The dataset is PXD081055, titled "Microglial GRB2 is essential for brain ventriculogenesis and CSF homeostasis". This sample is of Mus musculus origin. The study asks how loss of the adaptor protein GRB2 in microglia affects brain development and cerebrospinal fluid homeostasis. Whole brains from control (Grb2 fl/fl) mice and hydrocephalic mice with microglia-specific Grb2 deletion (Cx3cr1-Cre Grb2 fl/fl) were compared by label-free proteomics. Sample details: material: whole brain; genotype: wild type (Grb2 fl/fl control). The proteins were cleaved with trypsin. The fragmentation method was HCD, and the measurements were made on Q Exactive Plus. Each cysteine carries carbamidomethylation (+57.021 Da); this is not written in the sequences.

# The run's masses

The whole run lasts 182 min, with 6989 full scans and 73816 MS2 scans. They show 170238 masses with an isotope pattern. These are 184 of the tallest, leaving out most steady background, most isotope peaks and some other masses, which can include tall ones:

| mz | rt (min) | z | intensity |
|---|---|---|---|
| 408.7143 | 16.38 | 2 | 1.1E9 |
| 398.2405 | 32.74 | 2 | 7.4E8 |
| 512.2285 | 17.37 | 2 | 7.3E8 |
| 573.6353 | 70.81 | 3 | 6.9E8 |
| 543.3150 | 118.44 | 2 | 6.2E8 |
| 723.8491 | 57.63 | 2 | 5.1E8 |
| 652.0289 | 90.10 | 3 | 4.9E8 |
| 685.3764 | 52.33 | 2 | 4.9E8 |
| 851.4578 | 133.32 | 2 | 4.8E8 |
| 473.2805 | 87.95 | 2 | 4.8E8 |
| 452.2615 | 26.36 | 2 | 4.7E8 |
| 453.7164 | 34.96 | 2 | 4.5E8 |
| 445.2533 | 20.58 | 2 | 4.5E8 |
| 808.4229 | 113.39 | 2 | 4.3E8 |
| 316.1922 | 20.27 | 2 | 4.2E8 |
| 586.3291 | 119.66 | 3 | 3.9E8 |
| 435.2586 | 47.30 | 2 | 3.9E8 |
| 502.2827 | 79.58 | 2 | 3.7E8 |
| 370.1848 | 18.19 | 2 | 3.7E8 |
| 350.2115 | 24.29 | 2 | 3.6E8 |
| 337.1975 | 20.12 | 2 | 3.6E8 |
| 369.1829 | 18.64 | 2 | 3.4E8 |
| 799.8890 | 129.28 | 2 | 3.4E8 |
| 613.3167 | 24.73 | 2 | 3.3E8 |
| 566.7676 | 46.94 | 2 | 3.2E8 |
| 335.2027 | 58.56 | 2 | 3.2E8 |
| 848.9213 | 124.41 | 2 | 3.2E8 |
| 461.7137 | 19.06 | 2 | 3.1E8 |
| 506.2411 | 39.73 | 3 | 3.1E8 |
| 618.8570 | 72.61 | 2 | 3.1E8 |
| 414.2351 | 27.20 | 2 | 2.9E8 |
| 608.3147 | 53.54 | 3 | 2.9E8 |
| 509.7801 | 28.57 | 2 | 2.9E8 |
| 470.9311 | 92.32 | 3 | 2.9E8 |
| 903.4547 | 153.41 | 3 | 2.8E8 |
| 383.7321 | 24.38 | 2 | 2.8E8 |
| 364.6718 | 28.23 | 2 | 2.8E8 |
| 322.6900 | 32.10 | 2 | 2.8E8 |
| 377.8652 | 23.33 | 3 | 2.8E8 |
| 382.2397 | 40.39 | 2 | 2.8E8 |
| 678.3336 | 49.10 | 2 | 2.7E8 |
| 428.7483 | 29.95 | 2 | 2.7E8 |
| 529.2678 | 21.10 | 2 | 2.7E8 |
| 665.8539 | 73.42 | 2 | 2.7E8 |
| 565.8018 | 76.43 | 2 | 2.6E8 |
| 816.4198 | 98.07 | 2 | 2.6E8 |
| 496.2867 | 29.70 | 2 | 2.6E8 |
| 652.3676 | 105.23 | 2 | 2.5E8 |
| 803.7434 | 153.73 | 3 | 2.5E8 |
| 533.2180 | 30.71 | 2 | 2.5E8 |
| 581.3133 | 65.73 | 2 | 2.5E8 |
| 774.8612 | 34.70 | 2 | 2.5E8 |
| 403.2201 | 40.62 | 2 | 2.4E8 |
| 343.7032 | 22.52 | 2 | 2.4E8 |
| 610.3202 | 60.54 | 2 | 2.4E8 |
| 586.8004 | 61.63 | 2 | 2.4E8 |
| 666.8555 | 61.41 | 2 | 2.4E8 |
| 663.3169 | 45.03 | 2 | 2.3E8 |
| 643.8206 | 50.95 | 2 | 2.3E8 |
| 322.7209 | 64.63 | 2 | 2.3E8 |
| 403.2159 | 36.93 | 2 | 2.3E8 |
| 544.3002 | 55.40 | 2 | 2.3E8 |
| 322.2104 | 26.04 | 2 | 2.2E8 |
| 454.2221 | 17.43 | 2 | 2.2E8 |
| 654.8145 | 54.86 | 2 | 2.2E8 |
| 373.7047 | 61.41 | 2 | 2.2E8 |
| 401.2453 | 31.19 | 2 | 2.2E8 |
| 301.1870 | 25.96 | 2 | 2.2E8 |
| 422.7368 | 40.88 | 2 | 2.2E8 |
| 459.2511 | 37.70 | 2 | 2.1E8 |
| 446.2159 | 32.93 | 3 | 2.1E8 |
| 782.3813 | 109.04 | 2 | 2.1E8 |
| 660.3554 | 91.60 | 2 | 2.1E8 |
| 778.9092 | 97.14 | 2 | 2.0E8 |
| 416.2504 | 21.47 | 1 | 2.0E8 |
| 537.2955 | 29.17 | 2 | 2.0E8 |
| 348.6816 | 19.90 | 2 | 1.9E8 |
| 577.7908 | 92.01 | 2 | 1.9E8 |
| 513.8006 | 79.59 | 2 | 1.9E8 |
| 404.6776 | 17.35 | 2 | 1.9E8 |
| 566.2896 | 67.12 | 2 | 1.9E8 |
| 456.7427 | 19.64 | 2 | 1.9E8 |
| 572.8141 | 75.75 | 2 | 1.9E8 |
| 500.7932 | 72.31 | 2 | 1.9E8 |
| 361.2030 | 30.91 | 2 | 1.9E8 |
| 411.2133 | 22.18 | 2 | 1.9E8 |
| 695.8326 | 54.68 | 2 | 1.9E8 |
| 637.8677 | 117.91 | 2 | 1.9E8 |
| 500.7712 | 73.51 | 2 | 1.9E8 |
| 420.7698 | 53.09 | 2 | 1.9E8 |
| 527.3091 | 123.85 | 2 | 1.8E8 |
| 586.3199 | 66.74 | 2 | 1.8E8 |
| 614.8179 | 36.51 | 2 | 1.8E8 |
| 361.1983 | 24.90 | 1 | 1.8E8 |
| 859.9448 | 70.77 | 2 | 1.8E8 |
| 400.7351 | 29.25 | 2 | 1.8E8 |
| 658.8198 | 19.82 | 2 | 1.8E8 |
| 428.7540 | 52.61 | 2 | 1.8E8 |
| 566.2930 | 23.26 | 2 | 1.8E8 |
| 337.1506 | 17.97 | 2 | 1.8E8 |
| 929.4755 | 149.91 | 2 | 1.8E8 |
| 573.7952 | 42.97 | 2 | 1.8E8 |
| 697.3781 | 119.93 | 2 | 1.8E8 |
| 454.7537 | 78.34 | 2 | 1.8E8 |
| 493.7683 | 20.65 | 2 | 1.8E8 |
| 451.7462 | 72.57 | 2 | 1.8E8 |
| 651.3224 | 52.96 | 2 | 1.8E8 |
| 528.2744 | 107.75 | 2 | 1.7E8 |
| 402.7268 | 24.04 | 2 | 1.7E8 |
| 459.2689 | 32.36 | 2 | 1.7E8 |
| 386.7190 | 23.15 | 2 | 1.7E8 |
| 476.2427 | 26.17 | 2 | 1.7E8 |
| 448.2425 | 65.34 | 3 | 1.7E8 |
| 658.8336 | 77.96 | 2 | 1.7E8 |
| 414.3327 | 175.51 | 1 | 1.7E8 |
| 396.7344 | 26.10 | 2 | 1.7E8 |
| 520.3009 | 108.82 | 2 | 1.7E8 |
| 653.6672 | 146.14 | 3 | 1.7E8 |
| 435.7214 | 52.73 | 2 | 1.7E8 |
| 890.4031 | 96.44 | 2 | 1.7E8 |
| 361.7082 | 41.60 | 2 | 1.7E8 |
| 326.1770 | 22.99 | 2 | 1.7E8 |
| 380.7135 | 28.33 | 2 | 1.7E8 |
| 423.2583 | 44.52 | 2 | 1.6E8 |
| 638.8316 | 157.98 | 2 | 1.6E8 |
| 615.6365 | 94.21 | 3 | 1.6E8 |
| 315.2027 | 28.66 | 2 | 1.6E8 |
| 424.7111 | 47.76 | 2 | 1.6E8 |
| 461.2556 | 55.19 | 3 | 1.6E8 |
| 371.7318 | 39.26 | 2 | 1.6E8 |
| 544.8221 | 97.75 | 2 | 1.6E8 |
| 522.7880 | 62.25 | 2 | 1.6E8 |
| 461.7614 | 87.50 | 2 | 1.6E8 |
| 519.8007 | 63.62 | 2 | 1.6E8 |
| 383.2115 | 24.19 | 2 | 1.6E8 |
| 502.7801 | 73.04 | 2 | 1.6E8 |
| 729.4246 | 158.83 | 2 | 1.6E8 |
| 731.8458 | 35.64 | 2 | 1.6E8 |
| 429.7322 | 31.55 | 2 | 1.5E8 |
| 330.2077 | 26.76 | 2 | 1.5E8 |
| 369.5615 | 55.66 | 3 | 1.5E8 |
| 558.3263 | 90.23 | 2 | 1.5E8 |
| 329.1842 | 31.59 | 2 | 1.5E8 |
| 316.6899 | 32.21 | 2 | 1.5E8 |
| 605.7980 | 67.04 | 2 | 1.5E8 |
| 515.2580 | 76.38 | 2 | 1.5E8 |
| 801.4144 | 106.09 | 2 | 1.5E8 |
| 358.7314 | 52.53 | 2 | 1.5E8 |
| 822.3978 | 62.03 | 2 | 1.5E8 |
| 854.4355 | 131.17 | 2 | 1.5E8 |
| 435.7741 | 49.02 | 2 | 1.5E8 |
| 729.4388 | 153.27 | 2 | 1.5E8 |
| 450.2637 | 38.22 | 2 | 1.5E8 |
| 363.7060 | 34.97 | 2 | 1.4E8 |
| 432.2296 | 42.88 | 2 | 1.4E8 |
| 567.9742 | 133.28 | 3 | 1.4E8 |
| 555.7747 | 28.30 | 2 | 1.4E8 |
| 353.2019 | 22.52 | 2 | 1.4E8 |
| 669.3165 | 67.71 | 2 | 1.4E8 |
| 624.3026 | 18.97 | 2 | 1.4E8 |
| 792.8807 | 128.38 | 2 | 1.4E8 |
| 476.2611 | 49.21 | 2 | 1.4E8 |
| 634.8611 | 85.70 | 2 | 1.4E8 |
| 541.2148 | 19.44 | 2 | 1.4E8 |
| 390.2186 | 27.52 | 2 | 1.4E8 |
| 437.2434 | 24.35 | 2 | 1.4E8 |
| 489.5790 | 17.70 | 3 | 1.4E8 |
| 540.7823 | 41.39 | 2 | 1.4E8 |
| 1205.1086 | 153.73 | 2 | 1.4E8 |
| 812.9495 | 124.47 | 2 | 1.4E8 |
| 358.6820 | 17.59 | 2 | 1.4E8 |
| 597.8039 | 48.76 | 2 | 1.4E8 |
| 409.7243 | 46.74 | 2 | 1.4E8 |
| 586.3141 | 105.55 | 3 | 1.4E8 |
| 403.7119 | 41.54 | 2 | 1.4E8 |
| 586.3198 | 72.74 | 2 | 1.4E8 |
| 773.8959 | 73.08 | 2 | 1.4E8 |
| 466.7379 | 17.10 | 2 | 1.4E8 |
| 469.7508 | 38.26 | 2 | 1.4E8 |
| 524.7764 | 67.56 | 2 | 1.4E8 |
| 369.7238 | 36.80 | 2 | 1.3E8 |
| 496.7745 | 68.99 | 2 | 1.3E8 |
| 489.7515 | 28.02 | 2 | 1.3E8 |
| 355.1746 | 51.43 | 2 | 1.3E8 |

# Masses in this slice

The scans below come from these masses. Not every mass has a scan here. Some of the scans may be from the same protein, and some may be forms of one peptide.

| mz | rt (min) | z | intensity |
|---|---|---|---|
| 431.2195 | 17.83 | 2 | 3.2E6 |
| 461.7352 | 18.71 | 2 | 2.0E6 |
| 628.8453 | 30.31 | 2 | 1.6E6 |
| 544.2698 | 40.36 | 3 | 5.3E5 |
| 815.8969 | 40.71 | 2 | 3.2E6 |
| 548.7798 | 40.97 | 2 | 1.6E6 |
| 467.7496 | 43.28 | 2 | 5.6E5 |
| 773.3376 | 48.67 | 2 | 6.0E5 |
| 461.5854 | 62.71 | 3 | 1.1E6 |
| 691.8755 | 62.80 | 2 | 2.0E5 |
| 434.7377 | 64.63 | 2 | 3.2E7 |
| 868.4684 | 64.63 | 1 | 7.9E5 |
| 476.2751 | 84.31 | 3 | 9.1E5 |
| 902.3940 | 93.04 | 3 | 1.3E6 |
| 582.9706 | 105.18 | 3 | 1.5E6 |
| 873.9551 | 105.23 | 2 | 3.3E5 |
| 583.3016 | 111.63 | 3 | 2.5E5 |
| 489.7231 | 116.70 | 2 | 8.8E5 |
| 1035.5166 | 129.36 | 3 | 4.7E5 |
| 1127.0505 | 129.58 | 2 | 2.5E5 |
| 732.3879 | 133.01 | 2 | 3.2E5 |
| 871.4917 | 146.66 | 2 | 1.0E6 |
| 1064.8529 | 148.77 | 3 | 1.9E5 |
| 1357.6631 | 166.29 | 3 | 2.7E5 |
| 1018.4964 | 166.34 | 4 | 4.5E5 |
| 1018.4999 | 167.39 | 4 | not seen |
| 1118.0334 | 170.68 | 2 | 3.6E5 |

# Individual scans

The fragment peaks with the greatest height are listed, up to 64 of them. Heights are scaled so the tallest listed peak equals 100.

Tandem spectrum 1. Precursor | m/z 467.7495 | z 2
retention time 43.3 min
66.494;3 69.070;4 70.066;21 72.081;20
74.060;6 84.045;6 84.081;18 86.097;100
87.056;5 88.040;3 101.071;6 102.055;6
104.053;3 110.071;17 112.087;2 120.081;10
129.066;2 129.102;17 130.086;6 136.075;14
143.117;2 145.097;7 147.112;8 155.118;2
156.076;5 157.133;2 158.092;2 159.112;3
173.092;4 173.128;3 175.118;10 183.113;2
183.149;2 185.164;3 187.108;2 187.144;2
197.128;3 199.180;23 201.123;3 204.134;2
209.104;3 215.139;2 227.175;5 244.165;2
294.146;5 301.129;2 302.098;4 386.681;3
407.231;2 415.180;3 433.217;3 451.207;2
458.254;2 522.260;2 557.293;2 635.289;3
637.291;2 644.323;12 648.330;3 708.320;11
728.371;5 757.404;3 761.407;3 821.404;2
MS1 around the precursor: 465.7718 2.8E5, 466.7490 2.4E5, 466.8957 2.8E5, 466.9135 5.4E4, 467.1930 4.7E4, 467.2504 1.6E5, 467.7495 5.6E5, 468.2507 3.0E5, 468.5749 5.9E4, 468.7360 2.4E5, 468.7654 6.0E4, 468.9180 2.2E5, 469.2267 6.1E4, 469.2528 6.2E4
Best hit: IIADDLM(ox)K
Confidence: near certain
Source protein: Adenylate cyclase type 9 (Adcy9, P51830)
Identified fragments: Imm-K-NH3 84.081; Imm-L/I 86.097; Imm-D 88.040; Imm-M 104.053; y1-H2O 129.102; y1-NH3 130.086; y1 147.112; a2 199.180; b2 227.175; y2 294.146; int(ADD) 302.098; y3 407.231; int(IADD) 415.180; y4 522.260; y6-CH4SO 644.323; y6 708.320; y7-CH4SO 757.404; y7 821.404

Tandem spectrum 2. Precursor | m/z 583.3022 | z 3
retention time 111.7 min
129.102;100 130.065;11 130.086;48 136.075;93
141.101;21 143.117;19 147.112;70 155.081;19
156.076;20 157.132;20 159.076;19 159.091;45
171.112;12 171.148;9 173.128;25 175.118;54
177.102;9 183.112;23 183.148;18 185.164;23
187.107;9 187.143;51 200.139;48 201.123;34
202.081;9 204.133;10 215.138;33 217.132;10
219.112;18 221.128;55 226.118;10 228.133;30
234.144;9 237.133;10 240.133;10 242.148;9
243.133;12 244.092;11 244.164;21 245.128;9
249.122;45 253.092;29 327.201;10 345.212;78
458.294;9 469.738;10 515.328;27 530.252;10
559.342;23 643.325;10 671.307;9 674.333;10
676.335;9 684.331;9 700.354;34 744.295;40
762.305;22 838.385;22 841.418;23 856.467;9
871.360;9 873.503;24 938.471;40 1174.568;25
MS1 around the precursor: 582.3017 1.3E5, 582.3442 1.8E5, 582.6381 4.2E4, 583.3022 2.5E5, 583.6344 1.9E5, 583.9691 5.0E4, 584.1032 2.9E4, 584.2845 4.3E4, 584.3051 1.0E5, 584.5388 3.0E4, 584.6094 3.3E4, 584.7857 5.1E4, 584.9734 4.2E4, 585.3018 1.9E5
Best hit: N(deam)HSTSFSLSNLTLPTK
Confidence: very likely
Source protein: MAP kinase-activating death domain protein (Madd, Q80U28)
Identified fragments: y1-H2O 129.102; y1-NH3 130.086; y1 147.112; b2 253.092; y3-H2O 327.201; y3 345.212; y4 458.294; y5 559.342; b7-H2O 744.295; b7 762.305; y8-NH3 856.467; y8 873.503

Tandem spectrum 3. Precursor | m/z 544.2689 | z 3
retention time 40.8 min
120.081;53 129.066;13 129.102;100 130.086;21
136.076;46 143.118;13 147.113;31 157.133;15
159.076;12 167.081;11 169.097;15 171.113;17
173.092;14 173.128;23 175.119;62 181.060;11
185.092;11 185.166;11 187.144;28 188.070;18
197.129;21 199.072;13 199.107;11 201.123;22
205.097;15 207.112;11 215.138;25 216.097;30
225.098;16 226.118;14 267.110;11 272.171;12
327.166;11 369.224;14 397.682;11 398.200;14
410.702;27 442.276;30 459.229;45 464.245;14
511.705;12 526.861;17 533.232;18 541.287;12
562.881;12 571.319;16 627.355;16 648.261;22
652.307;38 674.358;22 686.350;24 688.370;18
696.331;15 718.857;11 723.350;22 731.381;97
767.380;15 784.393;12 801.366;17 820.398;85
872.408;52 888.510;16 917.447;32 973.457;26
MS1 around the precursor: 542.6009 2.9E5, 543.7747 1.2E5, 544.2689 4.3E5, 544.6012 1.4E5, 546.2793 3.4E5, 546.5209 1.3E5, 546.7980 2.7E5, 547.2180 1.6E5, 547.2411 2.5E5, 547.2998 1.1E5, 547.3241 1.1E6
Best hit: NTTPTGAAPPAGMTSTR
Confidence: very likely
Source protein: Microtubule-associated protein 4 (Map4, P27546)
Identified fragments: y1 175.119; b2-NH3 199.072; b2 216.097; int(PAG) 226.118; int(PTGA) 327.166; int(PTGAA) 398.200; y8(2+) 410.702; y9(2+) 459.229; y4 464.245; y6 652.307; b8-H2O 696.331; y7 723.350; y8 820.398; y9 917.447

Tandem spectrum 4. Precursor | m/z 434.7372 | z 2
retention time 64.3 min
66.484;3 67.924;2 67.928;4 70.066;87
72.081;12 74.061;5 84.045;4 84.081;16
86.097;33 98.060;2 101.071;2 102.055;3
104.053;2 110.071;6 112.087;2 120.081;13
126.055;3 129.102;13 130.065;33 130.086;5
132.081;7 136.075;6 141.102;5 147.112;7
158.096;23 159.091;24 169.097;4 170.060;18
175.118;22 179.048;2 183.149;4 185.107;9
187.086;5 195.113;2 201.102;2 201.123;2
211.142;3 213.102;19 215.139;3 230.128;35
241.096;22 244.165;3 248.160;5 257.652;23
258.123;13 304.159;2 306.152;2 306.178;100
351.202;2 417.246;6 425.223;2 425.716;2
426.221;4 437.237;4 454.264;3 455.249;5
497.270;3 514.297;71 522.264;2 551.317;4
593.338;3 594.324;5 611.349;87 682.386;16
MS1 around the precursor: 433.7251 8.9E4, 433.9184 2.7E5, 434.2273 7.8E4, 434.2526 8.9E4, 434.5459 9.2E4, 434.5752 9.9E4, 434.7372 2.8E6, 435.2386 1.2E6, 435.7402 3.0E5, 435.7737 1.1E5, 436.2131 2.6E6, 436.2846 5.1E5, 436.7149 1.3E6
Best hit: WAPPLER
Confidence: near certain
Source protein: Vesicular glutamate transporter 2 (Slc17a6, Q8BLE7) (or a close relative)
Identified fragments: Imm-P 70.066; Imm-E-H2O 84.045; Imm-L/I 86.097; Imm-E 102.055; Imm-R-NH3 112.087; int(AP-CO) 141.102; Imm-W 159.091; int(AP) 169.097; y1 175.118; int(PL-CO) 183.149; int(PP) 195.113; int(PL) 211.142; a2 230.128; y4(2+) 257.652; b2 258.123; y2 304.159; y5(2+) 306.178; y3 417.246; precursor-NH3(2+) 426.221; int(PPLE) 437.237; y4-NH3 497.270; y4 514.297; y5-H2O 593.338; y5-NH3 594.324; y5 611.349; y6 682.386

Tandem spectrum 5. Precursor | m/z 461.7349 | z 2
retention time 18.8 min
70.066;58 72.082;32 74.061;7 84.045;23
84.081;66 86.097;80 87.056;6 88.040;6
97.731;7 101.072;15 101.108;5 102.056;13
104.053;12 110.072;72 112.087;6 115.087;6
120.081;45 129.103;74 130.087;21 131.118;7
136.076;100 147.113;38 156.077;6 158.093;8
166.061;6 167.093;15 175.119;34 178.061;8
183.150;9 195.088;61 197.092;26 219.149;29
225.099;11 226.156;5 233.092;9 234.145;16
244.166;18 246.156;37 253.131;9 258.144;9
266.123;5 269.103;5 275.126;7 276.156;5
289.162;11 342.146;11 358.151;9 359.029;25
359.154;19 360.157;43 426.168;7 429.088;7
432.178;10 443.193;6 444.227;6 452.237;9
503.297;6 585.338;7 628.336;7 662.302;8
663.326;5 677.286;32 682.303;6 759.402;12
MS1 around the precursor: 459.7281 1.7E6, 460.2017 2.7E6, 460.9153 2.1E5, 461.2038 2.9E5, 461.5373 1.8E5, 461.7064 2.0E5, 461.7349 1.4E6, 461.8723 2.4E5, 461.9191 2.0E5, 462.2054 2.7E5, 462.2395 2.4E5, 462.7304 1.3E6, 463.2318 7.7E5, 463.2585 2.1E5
Best hit: YNQQLEK
Confidence: very likely
Source protein: ERC protein 2 (Erc2, Q6PH08)
Identified fragments: Imm-E-H2O 84.045; Imm-K-NH3 84.081; Imm-L/I 86.097; Imm-N 87.056; Imm-Q 101.072; Imm-K 101.108; Imm-E 102.056; y1-H2O 129.103; y1-NH3 130.087; Imm-Y 136.076; y1 147.113; y2-H2O 258.144; y2 276.156; y5-NH3 628.336; y6 759.402

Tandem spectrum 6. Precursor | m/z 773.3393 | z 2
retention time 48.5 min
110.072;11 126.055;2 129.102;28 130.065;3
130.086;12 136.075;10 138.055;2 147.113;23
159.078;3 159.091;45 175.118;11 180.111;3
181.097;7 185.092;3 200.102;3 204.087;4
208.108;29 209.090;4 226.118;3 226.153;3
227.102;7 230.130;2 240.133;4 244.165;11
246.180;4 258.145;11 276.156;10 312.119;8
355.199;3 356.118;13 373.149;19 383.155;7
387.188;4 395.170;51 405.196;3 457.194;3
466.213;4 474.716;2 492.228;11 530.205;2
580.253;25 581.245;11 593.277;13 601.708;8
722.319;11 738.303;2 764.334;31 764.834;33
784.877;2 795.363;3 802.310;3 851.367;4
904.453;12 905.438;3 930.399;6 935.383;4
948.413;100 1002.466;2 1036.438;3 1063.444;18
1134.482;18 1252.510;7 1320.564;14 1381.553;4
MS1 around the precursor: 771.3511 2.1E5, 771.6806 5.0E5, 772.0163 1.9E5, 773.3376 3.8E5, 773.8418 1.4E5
Best hit: QPWADPEETSEEK
Confidence: near certain
Source protein: Vesicular glutamate transporter 2 (Slc17a6, Q8BLE7)
Identified fragments: y1-H2O 129.102; y1-NH3 130.086; y1 147.113; Imm-W 159.091; b2-H2O 208.108; b2-NH3 209.090; b2 226.118; int(PE) 227.102; y2-H2O 258.145; y2 276.156; int(WAD) 373.149; y3-H2O 387.188; b3-NH3 395.170; y3 405.196; int(PEET) 457.194; b4-NH3 466.213; y8(2+) 474.716; y4 492.228; b5-H2O 580.253; b5-NH3 581.245; y5 593.277; y6 722.319; precursor-H2O(2+) 764.334; precursor-NH3(2+) 764.834; y7 851.367; y8-H2O 930.399; b8-H2O 935.383; y8 948.413; b9-H2O 1036.438; y9 1063.444; y10 1134.482; b11-H2O 1252.510; y11 1320.564; b12-H2O 1381.553

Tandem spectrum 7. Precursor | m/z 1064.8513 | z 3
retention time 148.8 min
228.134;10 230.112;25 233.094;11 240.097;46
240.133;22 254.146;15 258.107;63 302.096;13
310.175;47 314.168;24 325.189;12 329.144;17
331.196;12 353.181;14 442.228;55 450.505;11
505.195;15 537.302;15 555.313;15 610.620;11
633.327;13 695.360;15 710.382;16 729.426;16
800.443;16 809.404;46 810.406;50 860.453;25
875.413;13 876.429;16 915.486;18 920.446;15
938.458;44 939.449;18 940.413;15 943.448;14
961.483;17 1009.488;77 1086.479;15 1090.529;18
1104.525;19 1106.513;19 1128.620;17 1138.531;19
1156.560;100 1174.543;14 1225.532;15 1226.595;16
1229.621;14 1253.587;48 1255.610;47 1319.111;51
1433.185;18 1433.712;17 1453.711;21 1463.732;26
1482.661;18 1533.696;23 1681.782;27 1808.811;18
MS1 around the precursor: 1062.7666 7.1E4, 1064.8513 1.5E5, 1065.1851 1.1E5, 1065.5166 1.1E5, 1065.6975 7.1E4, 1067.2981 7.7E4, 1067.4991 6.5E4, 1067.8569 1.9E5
Best hit: IAEQLGEGDEVIEKFDYVFAENGTVQYK as its M+1 isotope
Confidence: very likely
Source protein: Phosphomannomutase 1 (Pmm1, O35621)
Identified fragments: int(VQ) 228.134; int(EQ-CO) 230.112; int(EQ-H2O) 240.097; int(EQ) 258.107; int(EGD) 302.096; y2 310.175; b3 314.168; int(AEQ) 329.144; b4 442.228; y4 537.302; b5 555.313; y6 695.360; y7 809.404; y7 M+1 810.406; y8-H2O 920.446; y8 938.458; y9 1009.488; y10-H2O 1138.531; y10 1156.560; y11 1255.610; y23(2+) 1319.111; b26-NH3(2+) 1433.185; y13 1533.696

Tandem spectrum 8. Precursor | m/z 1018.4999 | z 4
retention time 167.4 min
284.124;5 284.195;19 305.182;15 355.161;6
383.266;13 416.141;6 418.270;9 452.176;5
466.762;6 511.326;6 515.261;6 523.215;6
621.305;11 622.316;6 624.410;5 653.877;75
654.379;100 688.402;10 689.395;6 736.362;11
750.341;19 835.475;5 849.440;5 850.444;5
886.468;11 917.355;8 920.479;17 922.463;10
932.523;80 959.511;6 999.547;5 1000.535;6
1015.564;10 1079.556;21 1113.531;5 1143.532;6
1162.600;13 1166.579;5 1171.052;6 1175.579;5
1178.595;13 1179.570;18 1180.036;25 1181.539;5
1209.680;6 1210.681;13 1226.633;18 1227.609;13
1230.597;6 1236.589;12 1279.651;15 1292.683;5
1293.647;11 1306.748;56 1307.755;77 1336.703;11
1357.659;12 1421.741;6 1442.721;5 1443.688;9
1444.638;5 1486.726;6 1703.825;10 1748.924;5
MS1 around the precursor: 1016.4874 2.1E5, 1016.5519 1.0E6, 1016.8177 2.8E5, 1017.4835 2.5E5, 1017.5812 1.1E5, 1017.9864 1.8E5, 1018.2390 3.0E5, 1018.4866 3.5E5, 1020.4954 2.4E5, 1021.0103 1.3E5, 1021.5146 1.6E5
Best hit: EGPEGANLFIYHLPQEFGDQDILQMFM(ox)PFGNVISAK as its M+2 isotope
Confidence: likely
Not ruled out: EGPEGANLFIYHLPQ(deam)EFGDQDILQMFM(ox)PFGNVISAK as its M+1 isotope (long shot); EGPEGANLFIYHLPQEFGDQ(deam)DILQMFM(ox)PFGNVISAK as its M+1 isotope (long shot)
A deamidated peptide is hard to tell from a heavier isotope of the unmodified one.
Source protein: CUGBP Elav-like family member 2 (Celf2, Q9Z0H4)
Identified fragments for the first candidate: b3 284.124; y3 305.182; int(PQE) 355.161; int(GDQD) 416.141; y4 418.270; b5-H2O 452.176; y9(2+) 466.762; int(PFGNV) 515.261; b6-H2O 523.215; y7 688.402; b8-H2O 750.341; y8 835.475; y9 932.523; y10-CH4SO 1015.564; y10 1079.556; b20-NH3(2+) 1113.531; y11 1226.633; y12 1357.659; b26-H2O(2+) 1486.726

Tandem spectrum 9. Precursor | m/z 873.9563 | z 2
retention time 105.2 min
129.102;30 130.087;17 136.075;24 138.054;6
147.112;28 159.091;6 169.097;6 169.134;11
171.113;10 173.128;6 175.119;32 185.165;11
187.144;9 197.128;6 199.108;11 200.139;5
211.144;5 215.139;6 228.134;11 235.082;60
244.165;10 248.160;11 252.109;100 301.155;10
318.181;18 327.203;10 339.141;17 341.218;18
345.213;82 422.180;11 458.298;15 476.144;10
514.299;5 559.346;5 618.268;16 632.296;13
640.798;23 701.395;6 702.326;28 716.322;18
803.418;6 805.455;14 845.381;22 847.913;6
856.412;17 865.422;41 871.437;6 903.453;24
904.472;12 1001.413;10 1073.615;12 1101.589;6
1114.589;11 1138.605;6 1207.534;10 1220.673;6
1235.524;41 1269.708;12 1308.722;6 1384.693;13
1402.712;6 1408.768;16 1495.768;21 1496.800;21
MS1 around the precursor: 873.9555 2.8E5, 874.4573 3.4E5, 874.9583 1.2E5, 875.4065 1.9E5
Relative to scan 2, this peptide measures about 0.99 Da lighter. The peaks in common include scan 2's y1, y3, y4 and y5. Moved by the same mass: that scan's b2 to 252.109.
Best hit: NHSTSFSLSNLTLPTK
Confidence: near certain
Source protein: MAP kinase-activating death domain protein (Madd, Q80U28)
Identified fragments: y1-H2O 129.102; y1-NH3 130.087; y1 147.112; b2-NH3 235.082; y2 248.160; b2 252.109; y3-H2O 327.203; b3 339.141; y3 345.213; b4-H2O 422.180; y4 458.298; y5 559.346; y10 1073.615; y11 1220.673; b13-H2O 1384.693; b13 1402.712; y13 1408.768

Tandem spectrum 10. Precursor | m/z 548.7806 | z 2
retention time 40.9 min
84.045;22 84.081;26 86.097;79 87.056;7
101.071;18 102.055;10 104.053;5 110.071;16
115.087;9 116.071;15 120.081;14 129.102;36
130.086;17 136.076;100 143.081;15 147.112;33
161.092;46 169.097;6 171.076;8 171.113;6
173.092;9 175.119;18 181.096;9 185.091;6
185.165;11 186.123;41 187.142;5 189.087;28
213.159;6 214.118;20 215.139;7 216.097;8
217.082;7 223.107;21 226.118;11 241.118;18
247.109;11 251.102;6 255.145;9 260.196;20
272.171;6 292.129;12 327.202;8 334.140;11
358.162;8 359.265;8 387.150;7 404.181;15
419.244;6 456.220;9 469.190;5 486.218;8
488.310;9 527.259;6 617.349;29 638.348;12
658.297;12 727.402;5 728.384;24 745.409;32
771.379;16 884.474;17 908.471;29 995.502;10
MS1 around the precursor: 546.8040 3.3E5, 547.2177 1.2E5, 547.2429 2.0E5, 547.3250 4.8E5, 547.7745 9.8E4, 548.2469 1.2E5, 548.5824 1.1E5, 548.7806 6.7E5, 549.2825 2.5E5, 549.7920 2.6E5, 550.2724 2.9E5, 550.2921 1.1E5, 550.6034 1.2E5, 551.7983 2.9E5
Best hit: TSYQEEVIK
Confidence: near certain
Source protein: Adenylate cyclase type 9 (Adcy9, P51830)
Identified fragments: Imm-E-H2O 84.045; Imm-K-NH3 84.081; Imm-L/I 86.097; Imm-Q 101.071; Imm-E 102.055; y1-H2O 129.102; y1-NH3 130.086; Imm-Y 136.076; y1 147.112; a2 161.092; b2-H2O 171.076; int(VI-CO) 185.165; b2 189.087; int(VI) 213.159; int(SY-CO) 223.107; int(SY) 251.102; y2 260.196; int(YQ) 292.129; b3-H2O 334.140; int(EEV) 358.162; y3 359.265; int(QEE) 387.150; int(QEEV) 486.218; y4 488.310; y5 617.349; y6-H2O 727.402; y6-NH3 728.384; y6 745.409; y7 908.471; y8 995.502
Probable second peptide in the scan: NVILMAHDGK [z=2] - b2 214.118; b3 327.202; y4 456.220; y5 527.259; y6 658.297; y7 771.379

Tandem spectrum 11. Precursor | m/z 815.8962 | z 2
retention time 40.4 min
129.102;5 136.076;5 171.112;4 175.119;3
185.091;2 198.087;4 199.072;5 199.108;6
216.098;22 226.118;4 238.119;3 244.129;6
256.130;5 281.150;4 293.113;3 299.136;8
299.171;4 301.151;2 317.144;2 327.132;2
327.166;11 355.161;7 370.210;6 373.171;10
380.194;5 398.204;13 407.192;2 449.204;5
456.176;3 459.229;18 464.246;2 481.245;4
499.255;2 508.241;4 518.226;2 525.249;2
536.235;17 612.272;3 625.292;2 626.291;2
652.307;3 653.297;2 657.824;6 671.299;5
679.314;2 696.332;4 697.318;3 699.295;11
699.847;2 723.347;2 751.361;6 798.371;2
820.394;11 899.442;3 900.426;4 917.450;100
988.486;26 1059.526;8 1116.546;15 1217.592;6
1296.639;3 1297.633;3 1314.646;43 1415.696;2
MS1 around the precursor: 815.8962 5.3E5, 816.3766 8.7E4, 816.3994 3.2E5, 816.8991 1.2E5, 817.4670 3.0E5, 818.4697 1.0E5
Same neutral mass as scan 3, at another charge and at about the same time. Recurring here: scan 3's b2, y1, y4, y6, y7, y8, y9 and y9(2+).
Best hit: NTTPTGAAPPAGMTSTR
Confidence: near certain
Source protein: Microtubule-associated protein 4 (Map4, P27546)
Identified fragments: int(TP-CO) 171.112; y1 175.119; b2-H2O 198.087; b2-NH3 199.072; int(TP) 199.108; b2 216.098; int(PAG) 226.118; int(PTG-H2O) 238.119; int(PTG) 256.130; b3-H2O 299.136; int(TGAA) 301.151; b3 317.144; int(PTGA) 327.166; int(PTGAA) 398.204; y9(2+) 459.229; y4 464.246; b7-H2O 625.292; y6 652.307; y14(2+) 657.824; b8-H2O 696.332; b8-NH3 697.318; y7 723.347; y8 820.394; y9-H2O 899.442; y9-NH3 900.426; y9 917.450; y10 988.486; y11 1059.526; y12 1116.546; y13 1217.592; y14-H2O 1296.639; y14-H2O M+1 1297.633; y14 1314.646; y15 1415.696

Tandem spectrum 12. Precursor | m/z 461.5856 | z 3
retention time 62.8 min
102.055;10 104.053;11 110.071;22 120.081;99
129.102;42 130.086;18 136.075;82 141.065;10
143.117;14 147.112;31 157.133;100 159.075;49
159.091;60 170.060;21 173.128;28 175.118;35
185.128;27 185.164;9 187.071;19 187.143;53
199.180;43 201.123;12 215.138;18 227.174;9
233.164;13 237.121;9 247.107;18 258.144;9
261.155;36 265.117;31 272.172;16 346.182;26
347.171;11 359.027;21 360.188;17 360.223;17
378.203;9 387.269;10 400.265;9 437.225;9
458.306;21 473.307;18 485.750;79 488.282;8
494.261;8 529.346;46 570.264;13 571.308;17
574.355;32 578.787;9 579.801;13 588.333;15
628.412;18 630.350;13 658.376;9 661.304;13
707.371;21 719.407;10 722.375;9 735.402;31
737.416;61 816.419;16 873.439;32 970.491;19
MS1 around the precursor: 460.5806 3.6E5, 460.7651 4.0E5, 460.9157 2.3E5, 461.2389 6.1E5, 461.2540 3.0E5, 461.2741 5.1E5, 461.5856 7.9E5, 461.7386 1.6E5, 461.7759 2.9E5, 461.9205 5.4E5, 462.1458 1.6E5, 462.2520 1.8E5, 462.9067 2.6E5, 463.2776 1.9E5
Best hit: IIWPGGETEKPR
Confidence: near certain
Source protein: Glutamate receptor ionotropic, NMDA 1 (Grin1, P35438)
Identified fragments: Imm-E 102.055; Imm-W 159.091; y1 175.118; a2 199.180; b2 227.174; y2 272.172; y3 400.265; y8(2+) 437.225; y9(2+) 485.750; y10(2+) 578.787; y5 630.350; y7 816.419; y8 873.439; y9 970.491

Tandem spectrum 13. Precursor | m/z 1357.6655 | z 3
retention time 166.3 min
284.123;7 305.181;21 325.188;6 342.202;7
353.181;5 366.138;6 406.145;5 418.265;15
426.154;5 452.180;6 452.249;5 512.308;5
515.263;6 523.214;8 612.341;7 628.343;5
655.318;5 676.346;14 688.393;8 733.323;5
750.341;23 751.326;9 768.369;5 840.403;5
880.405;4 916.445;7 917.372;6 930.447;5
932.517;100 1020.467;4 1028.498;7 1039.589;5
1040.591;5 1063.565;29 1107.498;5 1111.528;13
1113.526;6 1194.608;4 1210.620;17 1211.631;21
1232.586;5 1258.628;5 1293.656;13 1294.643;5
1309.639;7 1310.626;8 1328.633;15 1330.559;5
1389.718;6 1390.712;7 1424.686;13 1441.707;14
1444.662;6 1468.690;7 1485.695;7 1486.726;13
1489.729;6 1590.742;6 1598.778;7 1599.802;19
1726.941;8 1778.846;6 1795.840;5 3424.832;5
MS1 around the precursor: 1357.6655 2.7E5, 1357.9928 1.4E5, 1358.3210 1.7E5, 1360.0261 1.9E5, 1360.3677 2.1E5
Best hit: EGPEGANLFIYHLPQEFGDQDILQM(ox)FMPFGNVISAK as its M+2 isotope
Confidence: very likely
Source protein: CUGBP Elav-like family member 2 (Celf2, Q9Z0H4)
Identified fragments: b3 284.123; y3 305.181; int(DIL) 342.202; y4 418.265; b5-H2O 452.180; b6-H2O 523.214; int(PFGNVI) 628.343; y7 688.393; b8-H2O 750.341; b8-NH3 751.326; y9 932.517; b10 1028.498; y10 1063.565; b20-NH3(2+) 1113.526; y11 1210.620; y11 M+1 1211.631; y12-CH4SO 1293.656; b12-H2O 1310.626; b12 1328.633; b13-NH3 1424.686; b13 1441.707; y13-NH3 1468.690; y13 1485.695; y14 1598.778; b16-NH3 1778.846; b16 1795.840

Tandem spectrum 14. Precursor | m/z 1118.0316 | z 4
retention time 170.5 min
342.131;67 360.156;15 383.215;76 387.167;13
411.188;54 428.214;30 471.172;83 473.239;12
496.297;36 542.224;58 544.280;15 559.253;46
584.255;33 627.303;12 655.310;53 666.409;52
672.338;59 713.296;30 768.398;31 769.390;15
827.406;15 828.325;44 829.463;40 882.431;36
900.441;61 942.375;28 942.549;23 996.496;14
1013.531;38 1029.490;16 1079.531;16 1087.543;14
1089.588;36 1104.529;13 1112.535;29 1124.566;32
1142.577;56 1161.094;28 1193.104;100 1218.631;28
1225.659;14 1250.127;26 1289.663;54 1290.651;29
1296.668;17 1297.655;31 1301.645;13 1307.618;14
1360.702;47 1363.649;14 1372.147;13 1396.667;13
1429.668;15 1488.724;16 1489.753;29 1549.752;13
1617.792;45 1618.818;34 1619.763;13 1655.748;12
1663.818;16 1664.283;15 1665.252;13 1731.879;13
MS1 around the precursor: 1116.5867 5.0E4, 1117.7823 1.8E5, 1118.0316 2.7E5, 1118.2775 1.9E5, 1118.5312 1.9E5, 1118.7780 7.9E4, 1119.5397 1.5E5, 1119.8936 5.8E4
Best hit: QALDMILDLEPDEELEDNPNQSDLIEQAAEM(ox)LYGLIHAR as its M+1 isotope
Confidence: very likely
Not ruled out: QALDMILDLEPDEELEDN(deam)PNQSDLIEQAAEM(ox)LYGLIHAR (long shot)
A deamidated peptide is hard to tell from a heavier isotope of the unmodified one.
Source protein: Casein kinase II subunit beta (Csnk2b, P67871)
Identified fragments for the first candidate: int(EPD) 342.131; int(LDM) 360.156; y3 383.215; b4-NH3 411.188; b4 428.214; int(EPDE) 471.172; int(LDMI) 473.239; y4 496.297; b5-NH3 542.224; b5 559.253; int(PDEEL) 584.255; b6-NH3 655.310; y6 666.409; b6 672.338; int(PDEELE) 713.296; b7-NH3 768.398; y7 829.463; b8-H2O 882.431; b8 900.441; y8 942.549; b9-NH3 996.496; b9 1013.531; y19(2+) 1087.543; y9 1089.588; b10-H2O 1124.566; b10 1142.577; y21-CH4SO(2+) 1161.094; y21(2+) 1193.104; y10 1218.631; y11-CH4SO 1225.659; y22(2+) 1250.127; y11 1289.663; y23(2+) 1307.618; y12 1360.702; y24-NH3(2+) 1363.649; y24(2+) 1372.147; y14 1617.792

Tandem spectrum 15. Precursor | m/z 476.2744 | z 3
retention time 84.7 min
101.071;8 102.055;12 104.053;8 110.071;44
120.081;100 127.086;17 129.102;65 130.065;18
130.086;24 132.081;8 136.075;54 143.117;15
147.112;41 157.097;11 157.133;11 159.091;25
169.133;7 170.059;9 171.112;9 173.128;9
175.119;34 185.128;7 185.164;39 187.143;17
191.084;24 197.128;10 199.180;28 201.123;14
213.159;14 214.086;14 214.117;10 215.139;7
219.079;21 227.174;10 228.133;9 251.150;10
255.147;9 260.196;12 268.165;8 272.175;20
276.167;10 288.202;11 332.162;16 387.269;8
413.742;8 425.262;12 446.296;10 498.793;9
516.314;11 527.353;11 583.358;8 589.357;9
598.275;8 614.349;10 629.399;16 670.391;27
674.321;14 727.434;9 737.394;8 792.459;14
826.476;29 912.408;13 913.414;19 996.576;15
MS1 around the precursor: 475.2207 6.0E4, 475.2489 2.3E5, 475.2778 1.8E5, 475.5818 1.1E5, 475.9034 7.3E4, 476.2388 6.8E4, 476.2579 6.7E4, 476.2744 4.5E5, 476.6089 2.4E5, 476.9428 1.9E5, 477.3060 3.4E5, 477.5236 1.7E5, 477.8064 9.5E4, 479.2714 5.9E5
Best hit: M(ox)ALVGLGVSHSVLK
Confidence: near certain
Source protein: Cytochrome b-c1 complex subunit 2, mitochondrial (Uqcrc2, Q9DB77)
Identified fragments: Imm-M 104.053; Imm-H 110.071; y1-H2O 129.102; y1-NH3 130.086; y1 147.112; a2 191.084; y4-NH3(2+) 215.139; b2 219.079; int(GLG) 228.133; y2 260.196; b3-CH4SO 268.165; b3 332.162; y8(2+) 413.742; y4 446.296; y10(2+) 498.793; y5 583.358; y6 670.391; y8 826.476; y10 996.576

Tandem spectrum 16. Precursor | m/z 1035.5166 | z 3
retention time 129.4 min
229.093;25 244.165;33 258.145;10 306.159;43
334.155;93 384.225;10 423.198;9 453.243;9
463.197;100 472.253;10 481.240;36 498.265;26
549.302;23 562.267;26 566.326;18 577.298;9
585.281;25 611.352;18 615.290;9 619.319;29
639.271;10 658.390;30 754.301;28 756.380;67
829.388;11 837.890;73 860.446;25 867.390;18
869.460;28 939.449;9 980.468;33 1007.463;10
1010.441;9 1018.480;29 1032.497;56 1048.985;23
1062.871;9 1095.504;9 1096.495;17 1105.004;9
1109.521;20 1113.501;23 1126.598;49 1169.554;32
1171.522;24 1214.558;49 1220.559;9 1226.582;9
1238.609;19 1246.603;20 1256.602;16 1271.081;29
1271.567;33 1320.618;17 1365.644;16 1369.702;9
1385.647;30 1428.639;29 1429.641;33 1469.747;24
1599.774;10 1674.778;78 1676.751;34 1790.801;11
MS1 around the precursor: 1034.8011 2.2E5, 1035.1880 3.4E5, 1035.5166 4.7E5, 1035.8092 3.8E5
Best hit: unassigned

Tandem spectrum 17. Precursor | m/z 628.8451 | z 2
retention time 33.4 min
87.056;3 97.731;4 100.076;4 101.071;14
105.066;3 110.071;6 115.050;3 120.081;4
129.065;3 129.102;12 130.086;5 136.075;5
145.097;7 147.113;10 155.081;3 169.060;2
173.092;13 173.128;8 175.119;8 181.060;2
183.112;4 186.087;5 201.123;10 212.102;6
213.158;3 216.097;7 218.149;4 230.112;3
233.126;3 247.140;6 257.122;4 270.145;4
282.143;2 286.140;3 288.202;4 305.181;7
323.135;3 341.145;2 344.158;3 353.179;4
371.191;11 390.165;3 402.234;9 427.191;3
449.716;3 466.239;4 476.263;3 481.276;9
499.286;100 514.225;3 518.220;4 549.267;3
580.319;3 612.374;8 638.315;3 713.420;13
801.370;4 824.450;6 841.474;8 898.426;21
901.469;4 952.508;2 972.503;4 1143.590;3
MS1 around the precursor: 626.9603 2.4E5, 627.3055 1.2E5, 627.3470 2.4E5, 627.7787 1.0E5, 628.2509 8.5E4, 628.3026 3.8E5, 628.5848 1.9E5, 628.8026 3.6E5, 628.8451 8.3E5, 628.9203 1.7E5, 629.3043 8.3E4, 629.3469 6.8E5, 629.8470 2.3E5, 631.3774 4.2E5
Best hit: ISSQQTIPPSAK
Confidence: near certain
Source protein: Isocitrate dehydrogenase [NAD] subunit gamma 1, mitochondrial (Idh3g, P70404)
Identified fragments: Imm-Q 101.071; y1-H2O 129.102; y1-NH3 130.086; y1 147.113; a2 173.128; b2-H2O 183.112; b2 201.123; int(QT-H2O) 212.102; int(SQ) 216.097; y2 218.149; int(QT) 230.112; int(QQ) 257.122; b3-H2O 270.145; int(PPS) 282.143; y3 305.181; int(SQQ) 344.158; int(PPSA) 353.179; y4 402.234; y9-H2O(2+) 476.263; y5-H2O 481.276; y5 499.286; y6 612.374; y7 713.420; y8-NH3 824.450; y8 841.474; b9 952.508; y11 1143.590

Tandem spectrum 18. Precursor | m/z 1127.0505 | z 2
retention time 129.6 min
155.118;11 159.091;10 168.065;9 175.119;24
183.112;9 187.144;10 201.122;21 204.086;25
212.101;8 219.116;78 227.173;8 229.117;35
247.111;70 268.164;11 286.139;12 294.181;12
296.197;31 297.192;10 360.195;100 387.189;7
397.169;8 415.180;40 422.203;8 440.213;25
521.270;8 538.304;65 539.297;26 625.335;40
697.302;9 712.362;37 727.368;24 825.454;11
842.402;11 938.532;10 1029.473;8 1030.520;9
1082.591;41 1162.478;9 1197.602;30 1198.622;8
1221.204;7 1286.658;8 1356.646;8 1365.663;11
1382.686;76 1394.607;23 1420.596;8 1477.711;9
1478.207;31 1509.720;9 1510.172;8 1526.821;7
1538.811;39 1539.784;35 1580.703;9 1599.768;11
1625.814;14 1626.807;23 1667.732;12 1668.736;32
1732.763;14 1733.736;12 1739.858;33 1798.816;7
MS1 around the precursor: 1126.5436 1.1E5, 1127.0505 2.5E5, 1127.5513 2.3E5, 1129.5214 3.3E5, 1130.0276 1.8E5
Best hit: VEGEVNSGVGQDGSLLSSPFFK
Confidence: near certain
Source protein: Predicted gene, 58354 (Gm58354, A0AAQ4VMW9)
Identified fragments: a2 201.122; int(LL) 227.173; b2 229.117; b3 286.139; y2 294.181; a4 387.189; b4-H2O 397.169; b4 415.180; y4-NH3 521.270; y4 538.304; y5 625.335; b7-H2O 697.302; y6 712.362; y7 825.454; y8 938.532; y10 1082.591; y11 1197.602; y13-NH3 1365.663; y13 1382.686; y15 1538.811; y16 1625.814; y16 M+1 1626.807; y17 1739.858

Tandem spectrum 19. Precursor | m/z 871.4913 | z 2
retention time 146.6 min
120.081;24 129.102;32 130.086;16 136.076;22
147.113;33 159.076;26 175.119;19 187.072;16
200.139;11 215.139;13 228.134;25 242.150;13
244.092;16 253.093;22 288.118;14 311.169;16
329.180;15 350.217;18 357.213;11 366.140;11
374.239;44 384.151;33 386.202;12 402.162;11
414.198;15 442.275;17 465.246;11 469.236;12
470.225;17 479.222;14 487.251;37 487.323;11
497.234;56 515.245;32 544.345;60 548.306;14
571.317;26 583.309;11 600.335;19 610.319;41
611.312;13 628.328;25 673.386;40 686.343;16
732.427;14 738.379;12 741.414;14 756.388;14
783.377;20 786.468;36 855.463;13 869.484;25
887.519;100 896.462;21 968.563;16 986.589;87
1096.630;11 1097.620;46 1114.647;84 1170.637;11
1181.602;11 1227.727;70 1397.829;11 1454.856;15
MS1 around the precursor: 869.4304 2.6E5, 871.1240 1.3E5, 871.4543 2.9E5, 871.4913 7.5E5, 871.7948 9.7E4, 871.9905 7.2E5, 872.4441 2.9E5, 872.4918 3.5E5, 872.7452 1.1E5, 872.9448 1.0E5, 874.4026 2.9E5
Best hit: TGEGGLLQVTLEGINLK
Confidence: near certain
Source protein: MAP kinase-activating death domain protein (Madd, Q80U28)
Identified fragments: y1-H2O 129.102; y1-NH3 130.086; y1 147.113; b2 159.076; int(GE) 187.072; int(QV-CO) 200.139; int(TL) 215.139; int(QV) 228.134; int(LQ) 242.150; int(GEG) 244.092; b3 288.118; int(QVT-H2O) 311.169; int(QVT) 329.180; y3-NH3 357.213; y3 374.239; b5-H2O 384.151; b5 402.162; int(EGIN) 414.198; a6 487.251; y4 487.323; b6-H2O 497.234; b6 515.245; y5 544.345; a7 600.335; b7-H2O 610.319; b7 628.328; y6 673.386; b8-H2O 738.379; b8 756.388; y7 786.468; b9 855.463; y8 887.519; y9 986.589; y10-H2O 1096.630; y10-NH3 1097.620; y10 1114.647; b12-NH3 1181.602; y11 1227.727; y13 1397.829; y14 1454.856
Probable second peptide in the scan: VIHDNFGIVEGLM(ox)TTVHAITATQK [z=3] - b3 350.217; b4 465.246; y5 548.306; y7 732.427; b7 783.377; y8 869.484; b8 896.462

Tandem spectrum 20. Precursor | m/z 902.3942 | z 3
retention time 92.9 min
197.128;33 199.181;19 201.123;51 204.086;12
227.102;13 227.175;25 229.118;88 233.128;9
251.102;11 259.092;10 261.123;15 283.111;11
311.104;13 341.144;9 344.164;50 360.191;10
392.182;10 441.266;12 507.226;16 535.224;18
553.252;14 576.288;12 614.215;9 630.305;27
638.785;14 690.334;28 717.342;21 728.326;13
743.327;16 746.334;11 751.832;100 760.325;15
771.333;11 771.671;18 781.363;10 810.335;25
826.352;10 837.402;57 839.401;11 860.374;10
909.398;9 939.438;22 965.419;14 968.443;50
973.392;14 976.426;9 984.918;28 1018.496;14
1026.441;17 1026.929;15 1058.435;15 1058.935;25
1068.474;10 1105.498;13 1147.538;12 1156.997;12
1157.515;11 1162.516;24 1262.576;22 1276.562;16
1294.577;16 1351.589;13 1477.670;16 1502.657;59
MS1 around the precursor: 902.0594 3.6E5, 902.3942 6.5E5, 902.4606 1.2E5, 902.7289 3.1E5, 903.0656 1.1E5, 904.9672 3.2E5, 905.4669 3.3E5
Best hit: QCSSTLVPGSYSSGPEEGTFVCAER
Confidence: very likely
Source protein: MICAL-like protein 1 (Micall1, Q8BGT6)
Identified fragments: y4 535.224; y11-H2O(2+) 638.785; y6 781.363; y8 939.438; y18(2+) 965.419; y9 1068.474; b11-H2O 1162.516; y11-H2O 1276.562; y11 1294.577; y12 1351.589

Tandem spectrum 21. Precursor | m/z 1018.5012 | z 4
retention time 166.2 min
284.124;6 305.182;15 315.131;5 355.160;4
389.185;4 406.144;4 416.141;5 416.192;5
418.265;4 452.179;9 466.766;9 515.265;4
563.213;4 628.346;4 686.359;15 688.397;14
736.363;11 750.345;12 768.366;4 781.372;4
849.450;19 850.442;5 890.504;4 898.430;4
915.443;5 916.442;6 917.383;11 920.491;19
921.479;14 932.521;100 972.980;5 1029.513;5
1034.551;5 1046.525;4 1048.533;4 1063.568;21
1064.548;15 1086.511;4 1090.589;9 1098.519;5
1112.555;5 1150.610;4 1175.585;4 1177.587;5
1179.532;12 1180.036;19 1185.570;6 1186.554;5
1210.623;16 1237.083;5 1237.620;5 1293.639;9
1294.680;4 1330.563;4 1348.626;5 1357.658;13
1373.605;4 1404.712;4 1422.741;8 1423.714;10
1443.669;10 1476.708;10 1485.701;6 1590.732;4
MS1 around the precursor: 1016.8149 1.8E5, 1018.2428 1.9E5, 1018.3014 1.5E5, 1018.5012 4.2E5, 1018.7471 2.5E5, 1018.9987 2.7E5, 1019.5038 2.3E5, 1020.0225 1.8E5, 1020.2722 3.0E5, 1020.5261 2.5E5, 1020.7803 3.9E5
Best hit: EGPEGANLFIYHLPQEFGDQDILQM(ox)FMPFGNVISAK as its M+2 isotope
Confidence: very likely
Source protein: CUGBP Elav-like family member 2 (Celf2, Q9Z0H4)
Identified fragments: b3 284.124; y3 305.182; int(PQE) 355.160; int(LQM(ox)) 389.185; int(GDQD) 416.141; int(PFGN) 416.192; y4 418.265; b5-H2O 452.179; y9(2+) 466.766; int(PFGNV) 515.265; int(PFGNVI) 628.346; y7 688.397; b8-H2O 750.345; b8 768.366; b16(2+) 898.430; y9 932.521; y10-NH3 1046.525; y10 1063.568; b21(2+) 1179.532; b21(2+) M+1 1180.036; y11 1210.623; y12 1357.658; b13-H2O 1423.714; y13 1485.701

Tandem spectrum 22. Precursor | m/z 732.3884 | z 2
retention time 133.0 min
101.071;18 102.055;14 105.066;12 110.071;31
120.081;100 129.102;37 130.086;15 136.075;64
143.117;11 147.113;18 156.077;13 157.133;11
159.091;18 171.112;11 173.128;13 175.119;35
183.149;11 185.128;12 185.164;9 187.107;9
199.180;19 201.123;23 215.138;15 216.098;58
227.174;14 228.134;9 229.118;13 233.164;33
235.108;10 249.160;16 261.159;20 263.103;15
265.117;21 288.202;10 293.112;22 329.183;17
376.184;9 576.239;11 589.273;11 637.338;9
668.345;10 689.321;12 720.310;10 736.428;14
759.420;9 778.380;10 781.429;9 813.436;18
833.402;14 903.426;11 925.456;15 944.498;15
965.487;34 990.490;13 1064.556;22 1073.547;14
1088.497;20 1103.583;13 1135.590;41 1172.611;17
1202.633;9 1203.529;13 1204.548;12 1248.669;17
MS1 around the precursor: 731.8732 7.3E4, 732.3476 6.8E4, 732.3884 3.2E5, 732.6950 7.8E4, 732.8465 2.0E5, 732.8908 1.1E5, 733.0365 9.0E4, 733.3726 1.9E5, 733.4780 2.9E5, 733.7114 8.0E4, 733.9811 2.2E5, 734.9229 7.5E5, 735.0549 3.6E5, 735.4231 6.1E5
Best hit: SQIAVNDVFMALR
Confidence: near certain
Source protein: Sec1 family domain-containing protein 2 (Scfd2, Q8BTY8)
Identified fragments: Imm-Q 101.071; Imm-F 120.081; y1 175.119; b2 216.098; y2 288.202; b3 329.183; y8 965.487; y9 1064.556; b10-NH3 1088.497; y10 1135.590; y11 1248.669

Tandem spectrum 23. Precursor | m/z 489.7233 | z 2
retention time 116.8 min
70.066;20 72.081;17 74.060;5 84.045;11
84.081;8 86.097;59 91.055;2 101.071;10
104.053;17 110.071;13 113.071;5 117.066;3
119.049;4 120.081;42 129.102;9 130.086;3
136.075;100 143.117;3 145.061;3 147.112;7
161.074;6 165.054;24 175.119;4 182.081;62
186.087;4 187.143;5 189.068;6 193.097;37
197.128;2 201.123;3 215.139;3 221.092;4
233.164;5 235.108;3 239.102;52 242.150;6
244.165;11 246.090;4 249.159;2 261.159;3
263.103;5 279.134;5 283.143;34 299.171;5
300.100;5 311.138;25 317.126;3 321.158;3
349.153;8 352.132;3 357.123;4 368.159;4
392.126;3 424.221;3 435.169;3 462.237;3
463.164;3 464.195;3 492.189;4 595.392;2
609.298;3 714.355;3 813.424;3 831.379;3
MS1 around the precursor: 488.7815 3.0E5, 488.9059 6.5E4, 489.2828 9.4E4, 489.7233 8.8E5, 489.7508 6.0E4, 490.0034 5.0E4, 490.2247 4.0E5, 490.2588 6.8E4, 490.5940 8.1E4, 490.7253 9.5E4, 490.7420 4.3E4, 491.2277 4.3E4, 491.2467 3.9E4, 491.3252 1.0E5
Best hit: YFLQGMGY
Confidence: very likely
Source protein: Protein NDRG2 (Ndrg2, Q9QYG0) (or a close relative)
Identified fragments: Imm-Q-NH3 84.045; Imm-L/I 86.097; Imm-Q 101.071; Imm-M 104.053; Imm-F 120.081; Imm-Y 136.075; int(GM-CO) 161.074; y1 182.081; int(QG) 186.087; int(GM) 189.068; y2-H2O 221.092; int(FL-CO) 233.164; y2 239.102; int(LQ) 242.150; int(GMG) 246.090; int(FL) 261.159; a2 283.143; int(LQG) 299.171; b2 311.138; int(QGM) 317.126; y3-H2O 352.132; b3 424.221; b5 609.298

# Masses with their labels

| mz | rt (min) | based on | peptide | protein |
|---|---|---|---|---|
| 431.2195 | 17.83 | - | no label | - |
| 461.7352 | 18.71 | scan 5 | YNQQLEK | Erc2 |
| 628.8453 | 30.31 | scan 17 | ISSQQTIPPSAK | Idh3g |
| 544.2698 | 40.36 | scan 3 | NTTPTGAAPPAGMTSTR | Map4 |
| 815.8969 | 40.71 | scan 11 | NTTPTGAAPPAGMTSTR | Map4 |
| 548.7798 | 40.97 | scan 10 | TSYQEEVIK | Adcy9 |
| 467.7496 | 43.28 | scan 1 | IIADDLM(ox)K | Adcy9 |
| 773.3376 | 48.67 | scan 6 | QPWADPEETSEEK | Slc17a6 |
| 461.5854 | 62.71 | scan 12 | IIWPGGETEKPR | Grin1 |
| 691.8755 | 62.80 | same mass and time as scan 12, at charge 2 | IIWPGGETEKPR | Grin1 |
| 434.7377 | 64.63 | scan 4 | WAPPLER | Slc17a6 (or a close relative) |
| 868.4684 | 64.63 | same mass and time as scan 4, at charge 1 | WAPPLER | Slc17a6 (or a close relative) |
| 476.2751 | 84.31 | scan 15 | M(ox)ALVGLGVSHSVLK | Uqcrc2 |
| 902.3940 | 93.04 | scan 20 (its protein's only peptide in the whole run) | QCSSTLVPGSYSSGPEEGTFVCAER | Micall1 (rests on one peptide) |
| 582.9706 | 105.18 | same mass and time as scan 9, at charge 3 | NHSTSFSLSNLTLPTK | Madd |
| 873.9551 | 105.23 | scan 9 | NHSTSFSLSNLTLPTK | Madd |
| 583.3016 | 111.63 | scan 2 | N(deam)HSTSFSLSNLTLPTK | Madd |
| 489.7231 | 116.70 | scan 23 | YFLQGMGY | Ndrg2 (or a close relative) |
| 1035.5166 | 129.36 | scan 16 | no label | - |
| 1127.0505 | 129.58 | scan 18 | VEGEVNSGVGQDGSLLSSPFFK | Predicted gene, 58354 (A0AAQ4VMW9) |
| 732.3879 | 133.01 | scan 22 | SQIAVNDVFMALR | Scfd2 |
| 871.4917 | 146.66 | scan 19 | TGEGGLLQVTLEGINLK | Madd |
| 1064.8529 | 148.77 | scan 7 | IAEQLGEGDEVIEKFDYVFAENGTVQYK as its M+1 isotope | Pmm1 |
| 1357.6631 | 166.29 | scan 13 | EGPEGANLFIYHLPQEFGDQDILQM(ox)FMPFGNVISAK as its M+2 isotope | Celf2 |
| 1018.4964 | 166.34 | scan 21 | EGPEGANLFIYHLPQEFGDQDILQM(ox)FMPFGNVISAK as its M+2 isotope | Celf2 |
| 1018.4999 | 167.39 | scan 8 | EGPEGANLFIYHLPQEFGDQDILQMFM(ox)PFGNVISAK as its M+2 isotope (uncertain) | Celf2 |
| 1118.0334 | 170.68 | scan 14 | QALDMILDLEPDEELEDNPNQSDLIEQAAEM(ox)LYGLIHAR as its M+1 isotope | Csnk2b |

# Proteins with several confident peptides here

- Scans 1 and 10: 2 peptides of Adenylate cyclase type 9 (Adcy9, P51830). These scans cover residues 341-348 and 765-773 of its 1353 residues.
- Scans 2, 9 and 19: 2 peptides of MAP kinase-activating death domain protein (Madd, Q80U28). These scans cover residues 855-870 and 1549-1565 of its 1577 residues.
- Scans 4 and 6: 2 peptides of Vesicular glutamate transporter 2 (Slc17a6, Q8BLE7). These scans cover residues 205-211 and 503-515 of its 582 residues. 1 of the peptides could also come from a close relative.